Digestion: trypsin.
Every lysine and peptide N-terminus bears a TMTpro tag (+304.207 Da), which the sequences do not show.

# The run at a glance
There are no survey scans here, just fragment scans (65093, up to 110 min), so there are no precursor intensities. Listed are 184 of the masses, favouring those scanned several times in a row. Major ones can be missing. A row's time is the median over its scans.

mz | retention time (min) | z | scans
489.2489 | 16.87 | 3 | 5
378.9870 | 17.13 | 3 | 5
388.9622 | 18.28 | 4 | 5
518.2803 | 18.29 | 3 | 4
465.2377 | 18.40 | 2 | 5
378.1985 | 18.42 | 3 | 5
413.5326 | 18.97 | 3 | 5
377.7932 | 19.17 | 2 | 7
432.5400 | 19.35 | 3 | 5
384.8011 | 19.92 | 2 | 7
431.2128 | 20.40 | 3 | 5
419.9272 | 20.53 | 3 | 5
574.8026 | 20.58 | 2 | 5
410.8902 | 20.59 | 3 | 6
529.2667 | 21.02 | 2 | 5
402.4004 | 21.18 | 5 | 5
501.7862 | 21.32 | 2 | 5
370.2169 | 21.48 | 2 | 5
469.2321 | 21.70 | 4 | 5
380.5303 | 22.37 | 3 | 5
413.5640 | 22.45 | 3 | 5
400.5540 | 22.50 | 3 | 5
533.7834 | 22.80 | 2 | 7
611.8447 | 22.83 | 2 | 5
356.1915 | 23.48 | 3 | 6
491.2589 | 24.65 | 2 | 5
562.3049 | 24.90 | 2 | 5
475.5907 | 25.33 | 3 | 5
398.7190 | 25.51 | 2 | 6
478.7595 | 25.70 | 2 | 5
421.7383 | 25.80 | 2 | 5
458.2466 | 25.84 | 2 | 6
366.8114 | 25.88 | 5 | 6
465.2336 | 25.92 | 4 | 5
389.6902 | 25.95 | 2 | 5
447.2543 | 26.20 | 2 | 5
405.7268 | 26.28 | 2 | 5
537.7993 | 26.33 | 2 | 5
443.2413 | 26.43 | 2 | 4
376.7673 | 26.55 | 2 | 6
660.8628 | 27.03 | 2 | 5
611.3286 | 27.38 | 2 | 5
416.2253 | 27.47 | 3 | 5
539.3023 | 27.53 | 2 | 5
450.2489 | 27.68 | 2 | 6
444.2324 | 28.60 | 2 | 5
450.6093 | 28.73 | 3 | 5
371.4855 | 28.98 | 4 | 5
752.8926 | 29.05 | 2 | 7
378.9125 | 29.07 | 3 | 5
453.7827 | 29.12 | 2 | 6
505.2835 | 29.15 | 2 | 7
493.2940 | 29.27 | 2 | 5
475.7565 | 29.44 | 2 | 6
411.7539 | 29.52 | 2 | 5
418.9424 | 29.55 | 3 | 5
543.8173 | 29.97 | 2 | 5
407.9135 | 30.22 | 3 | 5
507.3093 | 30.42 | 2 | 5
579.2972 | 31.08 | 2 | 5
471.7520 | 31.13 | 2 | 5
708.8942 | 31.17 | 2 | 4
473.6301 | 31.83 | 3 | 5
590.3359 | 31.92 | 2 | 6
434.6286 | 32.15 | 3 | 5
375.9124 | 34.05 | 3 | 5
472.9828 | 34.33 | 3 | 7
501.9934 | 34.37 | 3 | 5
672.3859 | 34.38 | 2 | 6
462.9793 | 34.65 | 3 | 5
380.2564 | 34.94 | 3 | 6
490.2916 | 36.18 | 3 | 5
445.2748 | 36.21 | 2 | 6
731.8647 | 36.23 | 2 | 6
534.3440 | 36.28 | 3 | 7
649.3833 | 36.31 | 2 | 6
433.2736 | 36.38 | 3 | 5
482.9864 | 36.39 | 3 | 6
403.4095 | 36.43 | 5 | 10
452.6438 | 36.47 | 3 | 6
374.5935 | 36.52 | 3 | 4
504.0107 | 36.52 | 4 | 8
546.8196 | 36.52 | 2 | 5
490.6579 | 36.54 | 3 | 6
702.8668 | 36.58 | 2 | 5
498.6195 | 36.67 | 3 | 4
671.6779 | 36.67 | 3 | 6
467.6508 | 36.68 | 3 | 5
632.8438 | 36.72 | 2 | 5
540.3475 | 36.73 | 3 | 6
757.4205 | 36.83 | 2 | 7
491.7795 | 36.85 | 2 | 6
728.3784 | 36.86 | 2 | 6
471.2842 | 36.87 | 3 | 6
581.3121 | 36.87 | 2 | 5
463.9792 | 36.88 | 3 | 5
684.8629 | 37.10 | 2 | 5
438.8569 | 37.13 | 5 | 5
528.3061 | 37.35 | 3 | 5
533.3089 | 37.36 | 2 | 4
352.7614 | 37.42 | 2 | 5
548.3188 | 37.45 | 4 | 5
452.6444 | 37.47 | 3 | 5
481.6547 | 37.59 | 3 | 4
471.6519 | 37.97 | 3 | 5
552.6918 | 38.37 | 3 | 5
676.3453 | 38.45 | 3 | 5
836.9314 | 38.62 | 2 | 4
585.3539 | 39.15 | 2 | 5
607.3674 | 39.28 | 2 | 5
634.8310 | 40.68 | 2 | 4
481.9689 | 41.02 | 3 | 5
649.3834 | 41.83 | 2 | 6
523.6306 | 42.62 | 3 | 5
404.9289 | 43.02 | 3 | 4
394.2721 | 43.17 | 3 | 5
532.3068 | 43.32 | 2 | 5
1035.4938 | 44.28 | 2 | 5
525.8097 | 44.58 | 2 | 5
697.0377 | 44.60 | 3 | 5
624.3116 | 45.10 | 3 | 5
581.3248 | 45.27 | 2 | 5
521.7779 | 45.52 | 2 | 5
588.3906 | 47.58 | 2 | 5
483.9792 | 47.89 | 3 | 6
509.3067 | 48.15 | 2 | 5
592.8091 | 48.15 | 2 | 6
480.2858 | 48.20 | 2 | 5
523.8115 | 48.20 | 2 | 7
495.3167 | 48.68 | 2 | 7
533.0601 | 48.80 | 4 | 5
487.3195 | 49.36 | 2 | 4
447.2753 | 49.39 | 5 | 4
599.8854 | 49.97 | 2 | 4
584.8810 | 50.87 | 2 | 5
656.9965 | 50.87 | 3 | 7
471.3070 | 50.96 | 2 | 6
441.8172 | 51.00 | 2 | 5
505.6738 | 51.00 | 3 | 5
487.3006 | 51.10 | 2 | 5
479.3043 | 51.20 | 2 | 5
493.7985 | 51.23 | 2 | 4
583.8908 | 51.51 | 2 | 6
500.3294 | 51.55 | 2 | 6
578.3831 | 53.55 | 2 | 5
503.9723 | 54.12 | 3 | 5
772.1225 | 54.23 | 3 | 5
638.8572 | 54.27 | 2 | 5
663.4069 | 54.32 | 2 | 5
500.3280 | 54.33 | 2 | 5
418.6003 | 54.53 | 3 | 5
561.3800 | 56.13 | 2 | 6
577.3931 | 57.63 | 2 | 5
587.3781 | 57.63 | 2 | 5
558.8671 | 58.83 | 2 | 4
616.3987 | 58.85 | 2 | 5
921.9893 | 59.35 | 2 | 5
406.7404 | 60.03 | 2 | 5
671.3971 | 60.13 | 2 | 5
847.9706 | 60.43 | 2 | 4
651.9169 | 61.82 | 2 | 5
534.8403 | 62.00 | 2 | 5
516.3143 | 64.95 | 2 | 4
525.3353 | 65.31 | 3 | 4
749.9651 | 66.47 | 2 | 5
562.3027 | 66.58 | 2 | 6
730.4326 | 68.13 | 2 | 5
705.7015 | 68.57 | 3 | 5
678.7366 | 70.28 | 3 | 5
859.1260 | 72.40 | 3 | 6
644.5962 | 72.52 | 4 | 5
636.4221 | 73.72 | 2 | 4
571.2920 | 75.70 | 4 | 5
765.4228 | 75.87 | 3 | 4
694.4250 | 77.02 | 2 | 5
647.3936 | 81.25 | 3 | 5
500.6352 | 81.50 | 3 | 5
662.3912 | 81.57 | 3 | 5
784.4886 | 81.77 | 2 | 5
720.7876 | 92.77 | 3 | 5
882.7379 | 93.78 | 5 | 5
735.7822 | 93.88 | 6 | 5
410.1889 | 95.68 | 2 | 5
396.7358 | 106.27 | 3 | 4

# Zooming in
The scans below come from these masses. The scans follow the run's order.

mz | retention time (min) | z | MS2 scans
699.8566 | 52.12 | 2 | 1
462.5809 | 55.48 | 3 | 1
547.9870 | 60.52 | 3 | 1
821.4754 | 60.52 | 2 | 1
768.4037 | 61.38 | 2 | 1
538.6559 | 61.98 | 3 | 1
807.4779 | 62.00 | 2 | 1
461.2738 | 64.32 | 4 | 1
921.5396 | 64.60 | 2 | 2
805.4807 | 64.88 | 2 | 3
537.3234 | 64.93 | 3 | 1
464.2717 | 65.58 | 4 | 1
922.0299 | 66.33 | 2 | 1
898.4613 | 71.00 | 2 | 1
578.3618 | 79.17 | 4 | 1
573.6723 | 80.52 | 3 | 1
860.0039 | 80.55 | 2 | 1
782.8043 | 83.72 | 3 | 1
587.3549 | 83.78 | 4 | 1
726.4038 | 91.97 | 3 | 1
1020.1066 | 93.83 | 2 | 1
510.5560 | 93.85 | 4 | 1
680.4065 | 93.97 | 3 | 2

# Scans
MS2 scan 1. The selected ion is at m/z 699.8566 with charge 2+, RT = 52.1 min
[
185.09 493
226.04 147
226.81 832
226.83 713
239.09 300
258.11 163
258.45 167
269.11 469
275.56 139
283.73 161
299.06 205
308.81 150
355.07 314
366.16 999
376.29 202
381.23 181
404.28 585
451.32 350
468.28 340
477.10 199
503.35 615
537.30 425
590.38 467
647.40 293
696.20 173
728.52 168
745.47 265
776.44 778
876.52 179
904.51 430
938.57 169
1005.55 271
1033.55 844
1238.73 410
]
Suggested sequence: VVSGEQEPSY (almost certain)
Peak assignments: 269.11 y2 +SY; 366.16 y3 +P; 404.28 b1 +V; 503.35 b2 +V; 590.38 b3 +S; 647.40 b4 +G; 776.44 b5 +E; 904.51 b6 +Q; 1033.55 b7 +E; 376.29 a1; 1005.55 a7; 185.09 int. PS; 258.11 int. EQ

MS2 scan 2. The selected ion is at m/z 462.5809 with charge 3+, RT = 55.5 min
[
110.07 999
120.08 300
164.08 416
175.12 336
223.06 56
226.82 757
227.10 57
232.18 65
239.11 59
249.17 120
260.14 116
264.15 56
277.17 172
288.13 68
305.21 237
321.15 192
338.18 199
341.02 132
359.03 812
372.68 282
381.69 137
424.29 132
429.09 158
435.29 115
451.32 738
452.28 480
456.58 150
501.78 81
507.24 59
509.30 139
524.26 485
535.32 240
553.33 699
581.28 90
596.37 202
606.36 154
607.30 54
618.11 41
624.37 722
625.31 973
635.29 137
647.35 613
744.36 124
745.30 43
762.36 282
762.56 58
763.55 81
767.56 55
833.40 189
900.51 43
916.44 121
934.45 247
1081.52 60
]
Suggested sequence: FTAHTWYR (almost certain)
Peak assignments: 175.12 y1 +R; 338.18 y2 +Y; 524.26 y3 +W; 625.31 y4 +T; 762.36 y5 +H; 381.69 y5^2; 833.40 y6 +A; 934.45 y7 +T; 452.28 b1 +F; 553.33 b2 +T; 624.37 b3 +A; 321.15 y2-NH3; 507.24 y3-NH3; 607.30 y4-H2O; 744.36 y5-H2O; 372.68 y5-H2O^2; 916.44 y7-H2O; 535.32 b2-H2O; 606.36 b3-H2O; 424.29 a1; 596.37 a3; 456.58 parent-H2O^3; 239.11 int. HT; 260.14 int. TW-CO; 288.13 int. TW; 110.07 H immonium; 120.08 F immonium; 305.21 whole tag

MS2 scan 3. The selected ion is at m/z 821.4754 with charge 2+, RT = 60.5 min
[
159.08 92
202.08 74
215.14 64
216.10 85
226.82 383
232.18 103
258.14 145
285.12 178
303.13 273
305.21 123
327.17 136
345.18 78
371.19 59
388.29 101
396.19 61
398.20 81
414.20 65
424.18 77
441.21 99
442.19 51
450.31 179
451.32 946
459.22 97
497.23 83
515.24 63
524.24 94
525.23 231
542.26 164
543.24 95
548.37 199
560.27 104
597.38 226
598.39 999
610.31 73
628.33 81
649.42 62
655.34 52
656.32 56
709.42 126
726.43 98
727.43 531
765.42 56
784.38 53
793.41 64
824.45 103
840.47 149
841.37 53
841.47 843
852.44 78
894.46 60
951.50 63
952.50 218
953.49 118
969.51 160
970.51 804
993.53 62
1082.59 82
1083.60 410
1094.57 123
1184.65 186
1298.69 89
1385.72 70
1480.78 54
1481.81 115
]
Suggested sequence: W[Dioxidation]NGVTVTPK (less likely)
Peak assignments: 451.32 y1 +K; 548.37 y2 +P; 649.42 y3 +T; 793.41 b4; 894.46 b5 +T; 993.53 b6 +V; 1094.57 b7 +T; 765.42 a4; 305.21 whole tag

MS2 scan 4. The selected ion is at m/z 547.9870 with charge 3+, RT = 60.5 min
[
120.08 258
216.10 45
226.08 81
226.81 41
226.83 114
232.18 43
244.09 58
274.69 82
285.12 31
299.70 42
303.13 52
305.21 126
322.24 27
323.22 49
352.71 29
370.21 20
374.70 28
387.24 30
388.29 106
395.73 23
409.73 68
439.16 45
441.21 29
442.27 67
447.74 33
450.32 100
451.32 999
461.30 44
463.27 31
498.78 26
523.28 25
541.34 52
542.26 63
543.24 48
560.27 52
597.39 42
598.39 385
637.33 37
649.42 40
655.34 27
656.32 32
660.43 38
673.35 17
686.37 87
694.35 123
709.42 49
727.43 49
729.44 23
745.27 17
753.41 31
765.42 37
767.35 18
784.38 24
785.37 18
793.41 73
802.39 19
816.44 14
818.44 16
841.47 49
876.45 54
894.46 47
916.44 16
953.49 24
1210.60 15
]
Suggested sequence: W[Dioxidation]NGVTVTPK (highly likely)
Peak assignments: 451.32 y1 +K; 274.69 y2^2 +P; 649.42 y3 +T; 523.28 b1 +W[Dioxidation]; 637.33 b2 +N; 694.35 b3 +G; 793.41 b4 +V; 894.46 b5 +T; 876.45 b5-H2O; 765.42 a4; 305.21 whole tag

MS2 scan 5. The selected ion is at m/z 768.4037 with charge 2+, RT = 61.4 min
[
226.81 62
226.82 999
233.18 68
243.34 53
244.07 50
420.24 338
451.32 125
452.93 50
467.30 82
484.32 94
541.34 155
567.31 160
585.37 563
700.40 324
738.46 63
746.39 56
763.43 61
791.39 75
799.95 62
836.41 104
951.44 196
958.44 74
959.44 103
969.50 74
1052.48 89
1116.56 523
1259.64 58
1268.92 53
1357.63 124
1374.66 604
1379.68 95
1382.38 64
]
Suggested sequence: DFPGDDTPIVR (almost certain)
Peak assignments: 484.32 y4; 585.37 y5 +T; 700.40 y6 +D; 969.50 y9 +PGD; 1116.56 y10 +F; 420.24 b1 +D; 567.31 b2 +F; 836.41 b5 +PGD; 951.44 b6 +D; 1052.48 b7 +T; 467.30 y4-NH3

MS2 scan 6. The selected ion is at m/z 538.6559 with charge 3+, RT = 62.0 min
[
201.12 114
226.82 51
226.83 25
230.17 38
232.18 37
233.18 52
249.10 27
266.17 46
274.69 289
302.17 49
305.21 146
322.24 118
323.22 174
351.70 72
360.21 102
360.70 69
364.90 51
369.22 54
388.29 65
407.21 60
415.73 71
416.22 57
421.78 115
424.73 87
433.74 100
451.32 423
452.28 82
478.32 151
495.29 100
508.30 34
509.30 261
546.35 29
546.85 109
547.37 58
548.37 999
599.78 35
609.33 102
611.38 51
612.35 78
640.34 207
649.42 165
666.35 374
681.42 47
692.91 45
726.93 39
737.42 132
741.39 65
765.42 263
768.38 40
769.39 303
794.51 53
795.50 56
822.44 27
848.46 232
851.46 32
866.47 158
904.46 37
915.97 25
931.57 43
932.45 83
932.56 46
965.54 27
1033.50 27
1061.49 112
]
Compared with scan 4, the neutral mass is about 27.99 Da lighter. The peaks in common include scan 4's y1, y2^2 and y3. Shifted by that mass: scan 4's b1 to 495.29, b2 to 609.33, b3 to 666.35, b4 to 765.42, b5 to 866.47.
Suggested sequence: W[Trp->Kynurenin]NGVTVTPK (highly likely)
Peak assignments: 451.32 y1 +K; 548.37 y2 +P; 274.69 y2^2; 649.42 y3 +T; 495.29 b1 +W[Trp->Kynurenin]; 609.33 b2 +N; 666.35 b3 +G; 765.42 b4 +V; 866.47 b5 +T; 965.54 b6 +V; 848.46 b5-H2O; 737.42 a4; 201.12 int. VT; 302.17 int. TVT; 305.21 whole tag

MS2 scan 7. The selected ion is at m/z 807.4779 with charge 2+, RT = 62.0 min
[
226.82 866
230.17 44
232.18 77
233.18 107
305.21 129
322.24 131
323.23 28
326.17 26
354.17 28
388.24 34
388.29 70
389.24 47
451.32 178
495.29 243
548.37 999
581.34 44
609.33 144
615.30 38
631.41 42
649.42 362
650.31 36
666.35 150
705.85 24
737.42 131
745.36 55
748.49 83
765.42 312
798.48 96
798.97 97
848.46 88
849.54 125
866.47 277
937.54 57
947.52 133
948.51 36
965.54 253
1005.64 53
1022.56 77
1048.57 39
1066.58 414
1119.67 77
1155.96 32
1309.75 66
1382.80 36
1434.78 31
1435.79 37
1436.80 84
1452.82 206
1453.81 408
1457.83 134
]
The same neutral mass as scan 6, in a different charge state and at about the same time. The peaks in common include that scan's b2, b3, b4, b5, b6, y1, y2 and y3.
Suggested sequence: W[Trp->Kynurenin]NGVTVTPK (highly likely)
Peak assignments: 451.32 y1 +K; 548.37 y2 +P; 649.42 y3 +T; 748.49 y4 +V; 849.54 y5 +T; 1119.67 y8 +NGV; 495.29 b1 +W[Trp->Kynurenin]; 609.33 b2 +N; 666.35 b3 +G; 765.42 b4 +V; 866.47 b5 +T; 965.54 b6 +V; 1066.58 b7 +T; 631.41 y3-H2O; 848.46 b5-H2O; 947.52 b6-H2O; 948.51 b6-NH3; 1048.57 b7-H2O; 581.34 a2; 737.42 a4; 937.54 a6; 798.48 parent-H2O^2; 798.97 parent-NH3^2; 305.21 whole tag

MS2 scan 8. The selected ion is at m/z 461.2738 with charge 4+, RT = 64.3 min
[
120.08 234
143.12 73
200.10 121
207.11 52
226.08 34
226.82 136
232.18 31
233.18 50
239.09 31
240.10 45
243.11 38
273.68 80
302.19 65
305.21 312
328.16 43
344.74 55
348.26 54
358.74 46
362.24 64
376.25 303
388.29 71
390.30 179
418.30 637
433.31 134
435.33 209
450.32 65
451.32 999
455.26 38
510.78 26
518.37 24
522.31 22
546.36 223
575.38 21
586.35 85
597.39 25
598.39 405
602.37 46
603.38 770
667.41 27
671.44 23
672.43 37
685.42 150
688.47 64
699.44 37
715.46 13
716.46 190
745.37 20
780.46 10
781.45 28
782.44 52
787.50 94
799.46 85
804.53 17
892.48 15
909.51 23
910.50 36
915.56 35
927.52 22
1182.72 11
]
Suggested sequence: LQGIAQQNSFK (almost certain)
Peak assignments: 451.32 y1 +K; 598.39 y2 +F; 685.42 y3 +S; 799.46 y4 +N; 927.52 y5 +Q; 418.30 b1 +L; 546.36 b2 +Q; 603.38 b3 +G; 716.46 b4 +I; 787.50 b5 +A; 915.56 b6 +Q; 433.31 y1-H2O; 667.41 y3-H2O; 781.45 y4-H2O; 782.44 y4-NH3; 909.51 y5-H2O; 910.50 y5-NH3; 455.26 y5-H2O^2; 586.35 b3-NH3; 699.44 b4-NH3; 390.30 a1; 518.37 a2; 575.38 a3; 688.47 a4; 200.10 int. AQ; 243.11 int. QN; 328.16 int. AQQ; 120.08 F immonium; 305.21 whole tag

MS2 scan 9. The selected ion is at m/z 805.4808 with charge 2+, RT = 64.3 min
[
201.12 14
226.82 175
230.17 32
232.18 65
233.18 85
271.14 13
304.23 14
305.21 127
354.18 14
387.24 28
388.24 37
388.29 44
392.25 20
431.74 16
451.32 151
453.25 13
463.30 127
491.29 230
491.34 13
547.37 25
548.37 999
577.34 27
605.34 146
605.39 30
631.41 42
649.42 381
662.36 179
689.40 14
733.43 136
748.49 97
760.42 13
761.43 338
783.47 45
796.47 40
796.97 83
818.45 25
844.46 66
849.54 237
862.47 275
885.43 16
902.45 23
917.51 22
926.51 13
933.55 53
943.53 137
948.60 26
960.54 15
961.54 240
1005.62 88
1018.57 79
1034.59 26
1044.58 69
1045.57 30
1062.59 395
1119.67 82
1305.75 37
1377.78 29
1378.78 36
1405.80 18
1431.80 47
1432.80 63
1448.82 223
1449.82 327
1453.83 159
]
Against scan 7, the neutral mass is about 3.99 Da lighter. Recurring here: scan 7's y1, y2, y3, y4, y5 and y8. Moved by the same mass: scan 7's b1 to 491.29, b2 to 605.34, b3 to 662.36, b4 to 761.43, b5 to 862.47.
Suggested sequence: WNGVTVTPK (almost certain)
Peak assignments: 451.32 y1 +K; 548.37 y2 +P; 649.42 y3 +T; 748.49 y4 +V; 849.54 y5 +T; 948.60 y6 +V; 1005.62 y7 +G; 1119.67 y8 +N; 491.29 b1 +W; 605.34 b2 +N; 662.36 b3 +G; 761.43 b4 +V; 862.47 b5 +T; 961.54 b6 +V; 1062.59 b7 +T; 631.41 y3-H2O; 844.46 b5-H2O; 943.53 b6-H2O; 1044.58 b7-H2O; 1045.57 b7-NH3; 463.30 a1; 577.34 a2; 733.43 a4; 933.55 a6; 1034.59 a7; 796.47 parent-H2O^2; 796.97 parent-NH3^2; 201.12 int. VT; 271.14 int. NGV; 305.21 whole tag

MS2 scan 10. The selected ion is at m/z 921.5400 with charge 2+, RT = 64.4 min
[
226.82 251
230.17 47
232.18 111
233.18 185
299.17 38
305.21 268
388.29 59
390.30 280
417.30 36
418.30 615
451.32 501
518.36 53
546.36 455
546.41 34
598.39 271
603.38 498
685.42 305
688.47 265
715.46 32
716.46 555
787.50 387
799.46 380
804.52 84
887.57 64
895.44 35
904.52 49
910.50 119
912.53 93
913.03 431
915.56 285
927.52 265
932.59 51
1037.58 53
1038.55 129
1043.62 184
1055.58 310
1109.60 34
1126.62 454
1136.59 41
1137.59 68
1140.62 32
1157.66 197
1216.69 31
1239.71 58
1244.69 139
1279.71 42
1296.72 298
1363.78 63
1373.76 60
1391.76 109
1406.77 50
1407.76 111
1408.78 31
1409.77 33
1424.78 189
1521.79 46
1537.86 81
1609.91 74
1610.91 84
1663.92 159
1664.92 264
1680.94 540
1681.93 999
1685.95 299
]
Same neutral mass as scan 8, at another charge and at about the same time. Shared peaks include that scan's b4, b5, b6, y1, y2, y3, y4 and y5.
Suggested sequence: LQGIAQQNSFK (almost certain)
Peak assignments: 451.32 y1 +K; 598.39 y2 +F; 685.42 y3 +S; 799.46 y4 +N; 927.52 y5 +Q; 1055.58 y6 +Q; 1126.62 y7 +A; 1239.71 y8 +I; 1296.72 y9 +G; 1424.78 y10 +Q; 418.30 b1 +L; 546.36 b2 +Q; 603.38 b3 +G; 716.46 b4 +I; 787.50 b5 +A; 915.56 b6 +Q; 1043.62 b7 +Q; 1157.66 b8 +N; 1244.69 b9 +S; 1391.76 b10 +F; 910.50 y5-NH3; 1037.58 y6-H2O; 1038.55 y6-NH3; 1109.60 y7-NH3; 1279.71 y9-NH3; 1406.77 y10-H2O; 1407.76 y10-NH3; 1373.76 b10-H2O; 390.30 a1; 518.36 a2; 688.47 a4; 887.57 a6; 1216.69 a9; 912.53 parent-H2O^2; 913.03 parent-NH3^2; 299.17 int. QGI; 305.21 whole tag

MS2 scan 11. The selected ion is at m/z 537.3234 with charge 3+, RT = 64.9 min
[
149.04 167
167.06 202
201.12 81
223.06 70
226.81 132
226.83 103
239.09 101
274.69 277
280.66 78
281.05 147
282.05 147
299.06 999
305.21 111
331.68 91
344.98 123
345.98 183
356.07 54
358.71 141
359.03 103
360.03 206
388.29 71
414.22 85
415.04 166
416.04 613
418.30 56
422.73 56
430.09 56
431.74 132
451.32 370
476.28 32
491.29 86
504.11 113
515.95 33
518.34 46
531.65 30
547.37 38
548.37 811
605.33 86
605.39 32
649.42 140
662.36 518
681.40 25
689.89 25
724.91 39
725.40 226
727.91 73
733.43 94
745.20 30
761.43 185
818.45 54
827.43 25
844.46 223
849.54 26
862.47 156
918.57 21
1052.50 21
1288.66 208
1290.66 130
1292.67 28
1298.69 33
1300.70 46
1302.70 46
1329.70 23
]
Same neutral mass as scan 9, at another charge. Shared peaks include that scan's b2, b3, b4, b5, y1, y2, y3 and y5.
Suggested sequence: WNGVTVTPK (almost certain)
Peak assignments: 451.32 y1 +K; 548.37 y2 +P; 274.69 y2^2; 649.42 y3 +T; 849.54 y5 +TV; 491.29 b1 +W; 605.33 b2 +N; 662.36 b3 +G; 761.43 b4 +V; 862.47 b5 +T; 844.46 b5-H2O; 733.43 a4; 531.65 parent-NH3^3; 305.21 whole tag

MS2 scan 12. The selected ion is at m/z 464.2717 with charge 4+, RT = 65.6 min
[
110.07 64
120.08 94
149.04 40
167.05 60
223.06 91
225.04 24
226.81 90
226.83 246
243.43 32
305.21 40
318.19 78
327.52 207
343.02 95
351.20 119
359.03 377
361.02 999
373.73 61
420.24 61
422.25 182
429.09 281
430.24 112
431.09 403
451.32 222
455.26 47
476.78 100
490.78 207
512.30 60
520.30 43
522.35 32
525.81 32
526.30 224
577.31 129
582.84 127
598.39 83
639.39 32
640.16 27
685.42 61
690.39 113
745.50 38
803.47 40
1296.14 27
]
Suggested sequence: N[Deamidated]GRLPHALLFTGPR (almost certain)
Peak assignments: 430.24 y4; 577.31 y5 +F; 690.39 y6 +L; 803.47 y7 +L; 420.24 b1 +N[Deamidated]; 373.73 b4^2 +GRL; 422.25 b5^2 +P; 490.78 b6^2 +H; 327.52 b6^3; 526.30 b7^2 +A; 351.20 b7^3; 582.84 b8^2 +L; 639.39 b9^2 +L; 110.07 H immonium; 120.08 F immonium; 305.21 whole tag

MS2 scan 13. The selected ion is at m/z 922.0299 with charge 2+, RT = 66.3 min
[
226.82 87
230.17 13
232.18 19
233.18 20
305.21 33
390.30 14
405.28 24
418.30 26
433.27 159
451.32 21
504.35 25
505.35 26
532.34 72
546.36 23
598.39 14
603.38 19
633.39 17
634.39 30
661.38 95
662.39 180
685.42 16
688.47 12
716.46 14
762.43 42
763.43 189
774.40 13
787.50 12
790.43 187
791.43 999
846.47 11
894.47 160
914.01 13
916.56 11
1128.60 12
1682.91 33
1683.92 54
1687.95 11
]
Relative to scan 8, the neutral mass is about 0.98 Da heavier. Recurring here: scan 8's b1, b2, b3, b4, b5, y1, y2 and y3.
Suggested sequence: LQGIAQ[Deamidated]QNSFK (more likely than not); or LQGIAQQ[Deamidated]NSFK (less likely); or LQGIAQQN[Deamidated]SFK (less likely)
The site of the modification is ambiguous.
Peak assignments for the first candidate: 451.32 y1 +K; 598.39 y2 +F; 685.42 y3 +S; 418.30 b1 +L; 546.36 b2 +Q; 603.38 b3 +G; 716.46 b4 +I; 787.50 b5 +A; 390.30 a1; 688.47 a4; 305.21 whole tag

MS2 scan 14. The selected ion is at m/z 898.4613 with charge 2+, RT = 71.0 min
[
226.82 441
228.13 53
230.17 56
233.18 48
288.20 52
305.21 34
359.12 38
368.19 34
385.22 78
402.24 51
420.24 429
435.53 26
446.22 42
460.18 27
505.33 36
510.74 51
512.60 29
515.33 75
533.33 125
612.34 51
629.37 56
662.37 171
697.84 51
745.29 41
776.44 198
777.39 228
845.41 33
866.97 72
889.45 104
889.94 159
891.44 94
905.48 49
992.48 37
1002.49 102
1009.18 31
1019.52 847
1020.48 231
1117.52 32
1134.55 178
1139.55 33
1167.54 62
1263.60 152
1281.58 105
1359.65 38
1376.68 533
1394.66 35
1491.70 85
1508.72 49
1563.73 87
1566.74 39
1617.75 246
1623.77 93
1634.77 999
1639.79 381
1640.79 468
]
Suggested sequence: DIEDNEFNLNIR (almost certain)
Peak assignments: 288.20 y2 +IR; 402.24 y3 +N; 515.33 y4 +L; 629.37 y5 +N; 776.44 y6 +F; 905.48 y7 +E; 1019.52 y8 +N; 1134.55 y9 +D; 1263.60 y10 +E; 1376.68 y11 +I; 420.24 b1 +D; 533.33 b2 +I; 662.37 b3 +E; 777.39 b4 +D; 891.44 b5 +N; 1020.48 b6 +E; 1167.54 b7 +F; 1281.58 b8 +N; 1394.66 b9 +L; 1508.72 b10 +N; 385.22 y3-NH3; 612.34 y5-NH3; 1002.49 y8-NH3; 1117.52 y9-NH3; 1359.65 y11-NH3; 1491.70 b10-NH3; 505.33 a2; 992.48 a6; 1139.55 a7; 889.45 parent-H2O^2; 889.94 parent-NH3^2; 228.13 int. NL; 359.12 int. EDN; 305.21 whole tag

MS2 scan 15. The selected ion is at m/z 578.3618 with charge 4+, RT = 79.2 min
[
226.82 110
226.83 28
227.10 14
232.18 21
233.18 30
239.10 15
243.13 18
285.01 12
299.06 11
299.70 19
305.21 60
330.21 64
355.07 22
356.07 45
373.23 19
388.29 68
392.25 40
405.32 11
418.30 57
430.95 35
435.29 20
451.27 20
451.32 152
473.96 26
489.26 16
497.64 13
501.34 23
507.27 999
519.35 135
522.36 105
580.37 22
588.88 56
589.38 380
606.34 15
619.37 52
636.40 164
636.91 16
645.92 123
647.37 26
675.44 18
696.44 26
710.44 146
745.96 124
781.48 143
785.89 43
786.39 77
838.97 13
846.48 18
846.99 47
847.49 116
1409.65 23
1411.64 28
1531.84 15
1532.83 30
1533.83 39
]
Suggested sequence: ITPEKLEAAINAK (almost certain)
Peak assignments: 451.32 y1 +K; 522.36 y2 +A; 636.40 y3 +N; 418.30 b1 +I; 519.35 b2 +T; 589.38 b5^2 +PEK; 645.92 b6^2 +L; 710.44 b7^2 +E; 745.96 b8^2 +A; 781.48 b9^2 +A; 619.37 y3-NH3; 501.34 b2-H2O; 580.37 b5-H2O^2; 636.91 b6-H2O^2; 227.10 int. PE; 243.13 int. LE; 675.44 int. EKL; 305.21 whole tag

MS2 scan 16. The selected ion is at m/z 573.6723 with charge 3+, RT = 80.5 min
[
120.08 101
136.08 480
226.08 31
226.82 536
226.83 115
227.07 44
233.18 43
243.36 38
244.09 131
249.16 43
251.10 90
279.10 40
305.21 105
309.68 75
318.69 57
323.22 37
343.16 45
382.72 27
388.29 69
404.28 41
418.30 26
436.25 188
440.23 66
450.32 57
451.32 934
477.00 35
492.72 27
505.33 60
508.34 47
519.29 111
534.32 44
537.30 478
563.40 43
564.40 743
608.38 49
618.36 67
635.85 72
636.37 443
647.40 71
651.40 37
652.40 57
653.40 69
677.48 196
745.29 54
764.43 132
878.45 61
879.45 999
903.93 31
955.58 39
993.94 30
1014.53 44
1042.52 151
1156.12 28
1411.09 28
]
Suggested sequence: MTVQDYLLK (almost certain)
Peak assignments: 451.32 y1 +K; 564.40 y2 +L; 677.48 y3 +L; 955.58 y5 +DY; 436.25 b1 +M; 537.30 b2 +T; 636.37 b3 +V; 764.43 b4 +Q; 879.45 b5 +D; 1042.52 b6 +Y; 519.29 b2-H2O; 618.36 b3-H2O; 608.38 a3; 1014.53 a6; 244.09 int. QD; 251.10 int. DY-CO; 279.10 int. DY; 343.16 int. VQD; 136.08 Y immonium; 305.21 whole tag

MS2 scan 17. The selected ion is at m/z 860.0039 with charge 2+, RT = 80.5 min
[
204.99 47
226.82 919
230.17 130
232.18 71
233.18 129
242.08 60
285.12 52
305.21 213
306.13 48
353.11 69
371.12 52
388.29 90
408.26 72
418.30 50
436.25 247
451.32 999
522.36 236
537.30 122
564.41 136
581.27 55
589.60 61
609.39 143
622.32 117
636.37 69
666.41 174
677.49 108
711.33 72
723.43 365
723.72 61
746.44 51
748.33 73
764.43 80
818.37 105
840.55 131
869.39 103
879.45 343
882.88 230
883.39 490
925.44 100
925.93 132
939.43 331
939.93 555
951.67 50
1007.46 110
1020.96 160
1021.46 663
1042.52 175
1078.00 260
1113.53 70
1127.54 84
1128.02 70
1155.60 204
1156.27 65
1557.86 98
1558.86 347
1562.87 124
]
Same neutral mass as scan 16, in a different charge state and at about the same time. Recurring here: scan 16's b2, b3, b4, b5, b6, y1, y2 and y3.
Suggested sequence: MTVQDYLLK (almost certain)
Peak assignments: 451.32 y1 +K; 564.41 y2 +L; 677.49 y3 +L; 840.55 y4 +Y; 436.25 b1 +M; 537.30 b2 +T; 636.37 b3 +V; 764.43 b4 +Q; 879.45 b5 +D; 1042.52 b6 +Y; 1155.60 b7 +L; 408.26 a1; 305.21 whole tag

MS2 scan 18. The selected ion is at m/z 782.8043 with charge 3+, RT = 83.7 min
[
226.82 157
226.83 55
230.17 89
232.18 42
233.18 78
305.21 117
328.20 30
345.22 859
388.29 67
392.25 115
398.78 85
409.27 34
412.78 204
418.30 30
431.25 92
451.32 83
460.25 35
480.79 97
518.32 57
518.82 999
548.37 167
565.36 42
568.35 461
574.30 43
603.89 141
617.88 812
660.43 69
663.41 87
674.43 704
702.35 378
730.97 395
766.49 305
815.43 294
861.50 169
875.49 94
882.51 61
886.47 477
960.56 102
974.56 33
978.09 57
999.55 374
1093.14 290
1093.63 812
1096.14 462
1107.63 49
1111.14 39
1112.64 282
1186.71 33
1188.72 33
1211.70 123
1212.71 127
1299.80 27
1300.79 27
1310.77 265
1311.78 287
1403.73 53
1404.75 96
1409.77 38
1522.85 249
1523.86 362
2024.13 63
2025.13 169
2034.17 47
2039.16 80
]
Suggested sequence: SKPDVVLLALGANDGLR (almost certain)
Peak assignments: 345.22 y3 +GLR; 460.25 y4 +D; 574.30 y5 +N; 702.35 y7 +GA; 815.43 y8 +L; 886.47 y9 +A; 999.55 y10 +L; 1112.64 y11 +L; 1211.70 y12 +V; 1310.77 y13 +V; 1522.85 y15 +PD; 978.09 y16^2 +K; 392.25 b1 +S; 412.78 b2^2 +K; 518.82 b4^2 +PD; 568.35 b5^2 +V; 617.88 b6^2 +V; 674.43 b7^2 +L; 730.97 b8^2 +L; 766.49 b9^2 +A; 328.20 y3-NH3; 305.21 whole tag; 1212.71 y12 iso1; 1311.78 y13 iso1; 1523.86 y15 iso1

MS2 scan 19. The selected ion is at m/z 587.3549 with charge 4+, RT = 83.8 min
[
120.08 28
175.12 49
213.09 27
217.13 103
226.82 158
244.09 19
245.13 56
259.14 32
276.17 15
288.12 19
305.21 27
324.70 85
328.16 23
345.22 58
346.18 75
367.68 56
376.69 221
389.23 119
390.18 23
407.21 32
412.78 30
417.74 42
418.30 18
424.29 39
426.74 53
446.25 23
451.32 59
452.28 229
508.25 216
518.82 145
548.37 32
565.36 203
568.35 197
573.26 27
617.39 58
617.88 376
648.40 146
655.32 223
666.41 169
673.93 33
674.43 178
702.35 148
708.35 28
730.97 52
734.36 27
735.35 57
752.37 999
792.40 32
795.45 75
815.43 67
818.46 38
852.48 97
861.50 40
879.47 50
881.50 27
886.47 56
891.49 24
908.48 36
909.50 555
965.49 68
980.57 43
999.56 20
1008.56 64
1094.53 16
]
Same neutral mass as scan 18, at another charge and at about the same time. Shared peaks include that scan's b6^2, b7^2, b8^2, y3, y7, y8, y9 and y10.
Suggested sequence: SKPDVVLLALGANDGLR (almost certain)
Peak assignments: 175.12 y1 +R; 345.22 y3 +GL; 702.35 y7; 815.43 y8 +L; 886.47 y9 +A; 999.56 y10 +L; 412.78 b2^2 +SK; 518.82 b4^2 +PD; 568.35 b5^2 +V; 617.88 b6^2 +V; 674.43 b7^2 +L; 730.97 b8^2 +L; 305.21 whole tag
Probably mixed in: FLTEGGVPFTMTR (3+), giving 276.17 y2; 407.21 y3; 508.25 y4; 565.36 b2; 655.32 y5; 666.41 b3; 752.37 y6; 795.45 b4; 852.48 b5; 909.50 b6; 965.49 y9; 1008.56 b7; 1094.53 y10

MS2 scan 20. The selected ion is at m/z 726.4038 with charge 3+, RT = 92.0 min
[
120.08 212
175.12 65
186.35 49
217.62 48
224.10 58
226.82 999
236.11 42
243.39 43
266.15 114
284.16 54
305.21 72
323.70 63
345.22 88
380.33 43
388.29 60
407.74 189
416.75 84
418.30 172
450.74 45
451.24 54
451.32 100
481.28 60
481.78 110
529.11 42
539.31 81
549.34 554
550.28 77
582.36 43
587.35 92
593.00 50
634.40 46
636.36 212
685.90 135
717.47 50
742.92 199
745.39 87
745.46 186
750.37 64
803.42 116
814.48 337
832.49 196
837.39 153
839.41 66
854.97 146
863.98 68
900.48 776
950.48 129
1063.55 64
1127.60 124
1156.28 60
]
Suggested sequence: IMPVSFANLPSELEGLR (almost certain)
Peak assignments: 175.12 y1 +R; 345.22 y3 +GL; 587.35 y5 +LE; 803.42 y7 +SE; 900.48 y8 +P; 450.74 y8^2; 1127.60 y10 +NL; 418.30 b1 +I; 549.34 b2 +M; 745.46 b4 +PV; 832.49 b5 +S; 814.48 b5-H2O; 717.47 a4; 266.15 int. PVS-H2O; 284.16 int. PVS; 120.08 F immonium; 305.21 whole tag

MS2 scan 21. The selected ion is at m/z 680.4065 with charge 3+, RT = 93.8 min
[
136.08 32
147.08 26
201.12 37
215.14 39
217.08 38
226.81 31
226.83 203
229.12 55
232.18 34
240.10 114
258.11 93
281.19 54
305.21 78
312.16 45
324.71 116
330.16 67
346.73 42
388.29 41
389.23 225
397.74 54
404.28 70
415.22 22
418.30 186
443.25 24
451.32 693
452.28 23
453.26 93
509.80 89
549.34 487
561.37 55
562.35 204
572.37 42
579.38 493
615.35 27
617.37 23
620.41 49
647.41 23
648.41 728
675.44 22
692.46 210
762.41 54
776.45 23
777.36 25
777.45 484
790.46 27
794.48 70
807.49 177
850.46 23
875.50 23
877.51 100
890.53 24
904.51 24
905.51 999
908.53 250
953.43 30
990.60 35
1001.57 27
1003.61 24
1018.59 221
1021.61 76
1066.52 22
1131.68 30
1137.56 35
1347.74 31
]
Suggested sequence: LMVEQILTDLQK (almost certain)
Peak assignments: 451.32 y1 +K; 579.38 y2 +Q; 692.46 y3 +L; 346.73 y3^2; 807.49 y4 +D; 908.53 y5 +T; 1021.61 y6 +L; 418.30 b1 +L; 549.34 b2 +M; 648.41 b3 +V; 777.45 b4 +E; 905.51 b5 +Q; 1018.59 b6 +I; 1131.68 b7 +L; 1347.74 b9 +TD; 561.37 y2-H2O; 562.35 y2-NH3; 675.44 y3-NH3; 790.46 y4-NH3; 890.53 y5-H2O; 1003.61 y6-H2O; 1001.57 b6-NH3; 620.41 a3; 877.51 a5; 990.60 a6; 201.12 int. VE-CO; 215.14 int. LT; 217.08 int. TD; 229.12 int. VE; 240.10 int. EQ-H2O; 258.11 int. EQ; 312.16 int. LTD-H2O; 330.16 int. LTD; 443.25 int. ILTD; 305.21 whole tag
Probably mixed in: VPAYDPEAVAEHAIGMMMTLNR (4+), giving 572.37 b3; 850.46 b5; 953.43 y8; 1066.52 y9; 1137.56 y10

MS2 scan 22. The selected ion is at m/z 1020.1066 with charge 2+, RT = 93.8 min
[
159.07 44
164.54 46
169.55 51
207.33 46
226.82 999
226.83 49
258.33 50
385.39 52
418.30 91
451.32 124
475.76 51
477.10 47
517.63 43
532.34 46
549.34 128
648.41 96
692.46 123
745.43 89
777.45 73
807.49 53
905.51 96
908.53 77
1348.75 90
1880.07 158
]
The same neutral mass as scan 21, in a different charge state and at about the same time. Recurring here: that scan's b2, b3, b4, b5, y1, y3, y4 and y5.
Suggested sequence: LMVEQILTDLQK (almost certain)
Peak assignments: 451.32 y1 +K; 692.46 y3 +LQ; 807.49 y4 +D; 908.53 y5 +T; 418.30 b1 +L; 549.34 b2 +M; 648.41 b3 +V; 777.45 b4 +E; 905.51 b5 +Q

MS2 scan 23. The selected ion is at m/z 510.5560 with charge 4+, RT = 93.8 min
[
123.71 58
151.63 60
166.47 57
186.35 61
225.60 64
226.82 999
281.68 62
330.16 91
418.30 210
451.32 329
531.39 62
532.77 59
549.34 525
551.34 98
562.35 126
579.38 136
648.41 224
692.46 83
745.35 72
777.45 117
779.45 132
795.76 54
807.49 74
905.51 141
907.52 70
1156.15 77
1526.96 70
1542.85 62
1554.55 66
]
Same neutral mass as scan 21, at another charge and at about the same time. Recurring here: scan 21's b2, b3, b4, b5, y1, y2, y3 and y4.
Suggested sequence: LMVEQILTDLQK (almost certain)
Peak assignments: 451.32 y1 +K; 579.38 y2 +Q; 692.46 y3 +L; 807.49 y4 +D; 418.30 b1 +L; 549.34 b2 +M; 648.41 b3 +V; 777.45 b4 +E; 905.51 b5 +Q; 562.35 y2-NH3; 281.68 y2-NH3^2; 330.16 int. LTD

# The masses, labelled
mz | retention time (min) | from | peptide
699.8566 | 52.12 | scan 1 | VVSGEQEPSY
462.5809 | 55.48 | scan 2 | FTAHTWYR
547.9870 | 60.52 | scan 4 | W[Dioxidation]NGVTVTPK
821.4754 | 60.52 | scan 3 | W[Dioxidation]NGVTVTPK (only a guess)
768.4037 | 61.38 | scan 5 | DFPGDDTPIVR
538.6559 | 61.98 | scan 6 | W[Trp->Kynurenin]NGVTVTPK
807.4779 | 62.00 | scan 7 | W[Trp->Kynurenin]NGVTVTPK
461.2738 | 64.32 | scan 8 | LQGIAQQNSFK
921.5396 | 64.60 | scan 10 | LQGIAQQNSFK
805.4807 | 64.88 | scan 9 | WNGVTVTPK
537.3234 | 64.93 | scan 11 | WNGVTVTPK
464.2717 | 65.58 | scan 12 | N[Deamidated]GRLPHALLFTGPR
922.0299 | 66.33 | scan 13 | LQGIAQ[Deamidated]QNSFK (site uncertain)
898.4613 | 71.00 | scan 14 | DIEDNEFNLNIR
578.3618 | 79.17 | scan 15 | ITPEKLEAAINAK
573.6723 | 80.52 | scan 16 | MTVQDYLLK
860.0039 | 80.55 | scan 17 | MTVQDYLLK
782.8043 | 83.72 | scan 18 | SKPDVVLLALGANDGLR
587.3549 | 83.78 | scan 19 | SKPDVVLLALGANDGLR
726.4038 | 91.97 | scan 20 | IMPVSFANLPSELEGLR
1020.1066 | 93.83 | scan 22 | LMVEQILTDLQK
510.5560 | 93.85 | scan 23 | LMVEQILTDLQK
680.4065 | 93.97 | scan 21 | LMVEQILTDLQK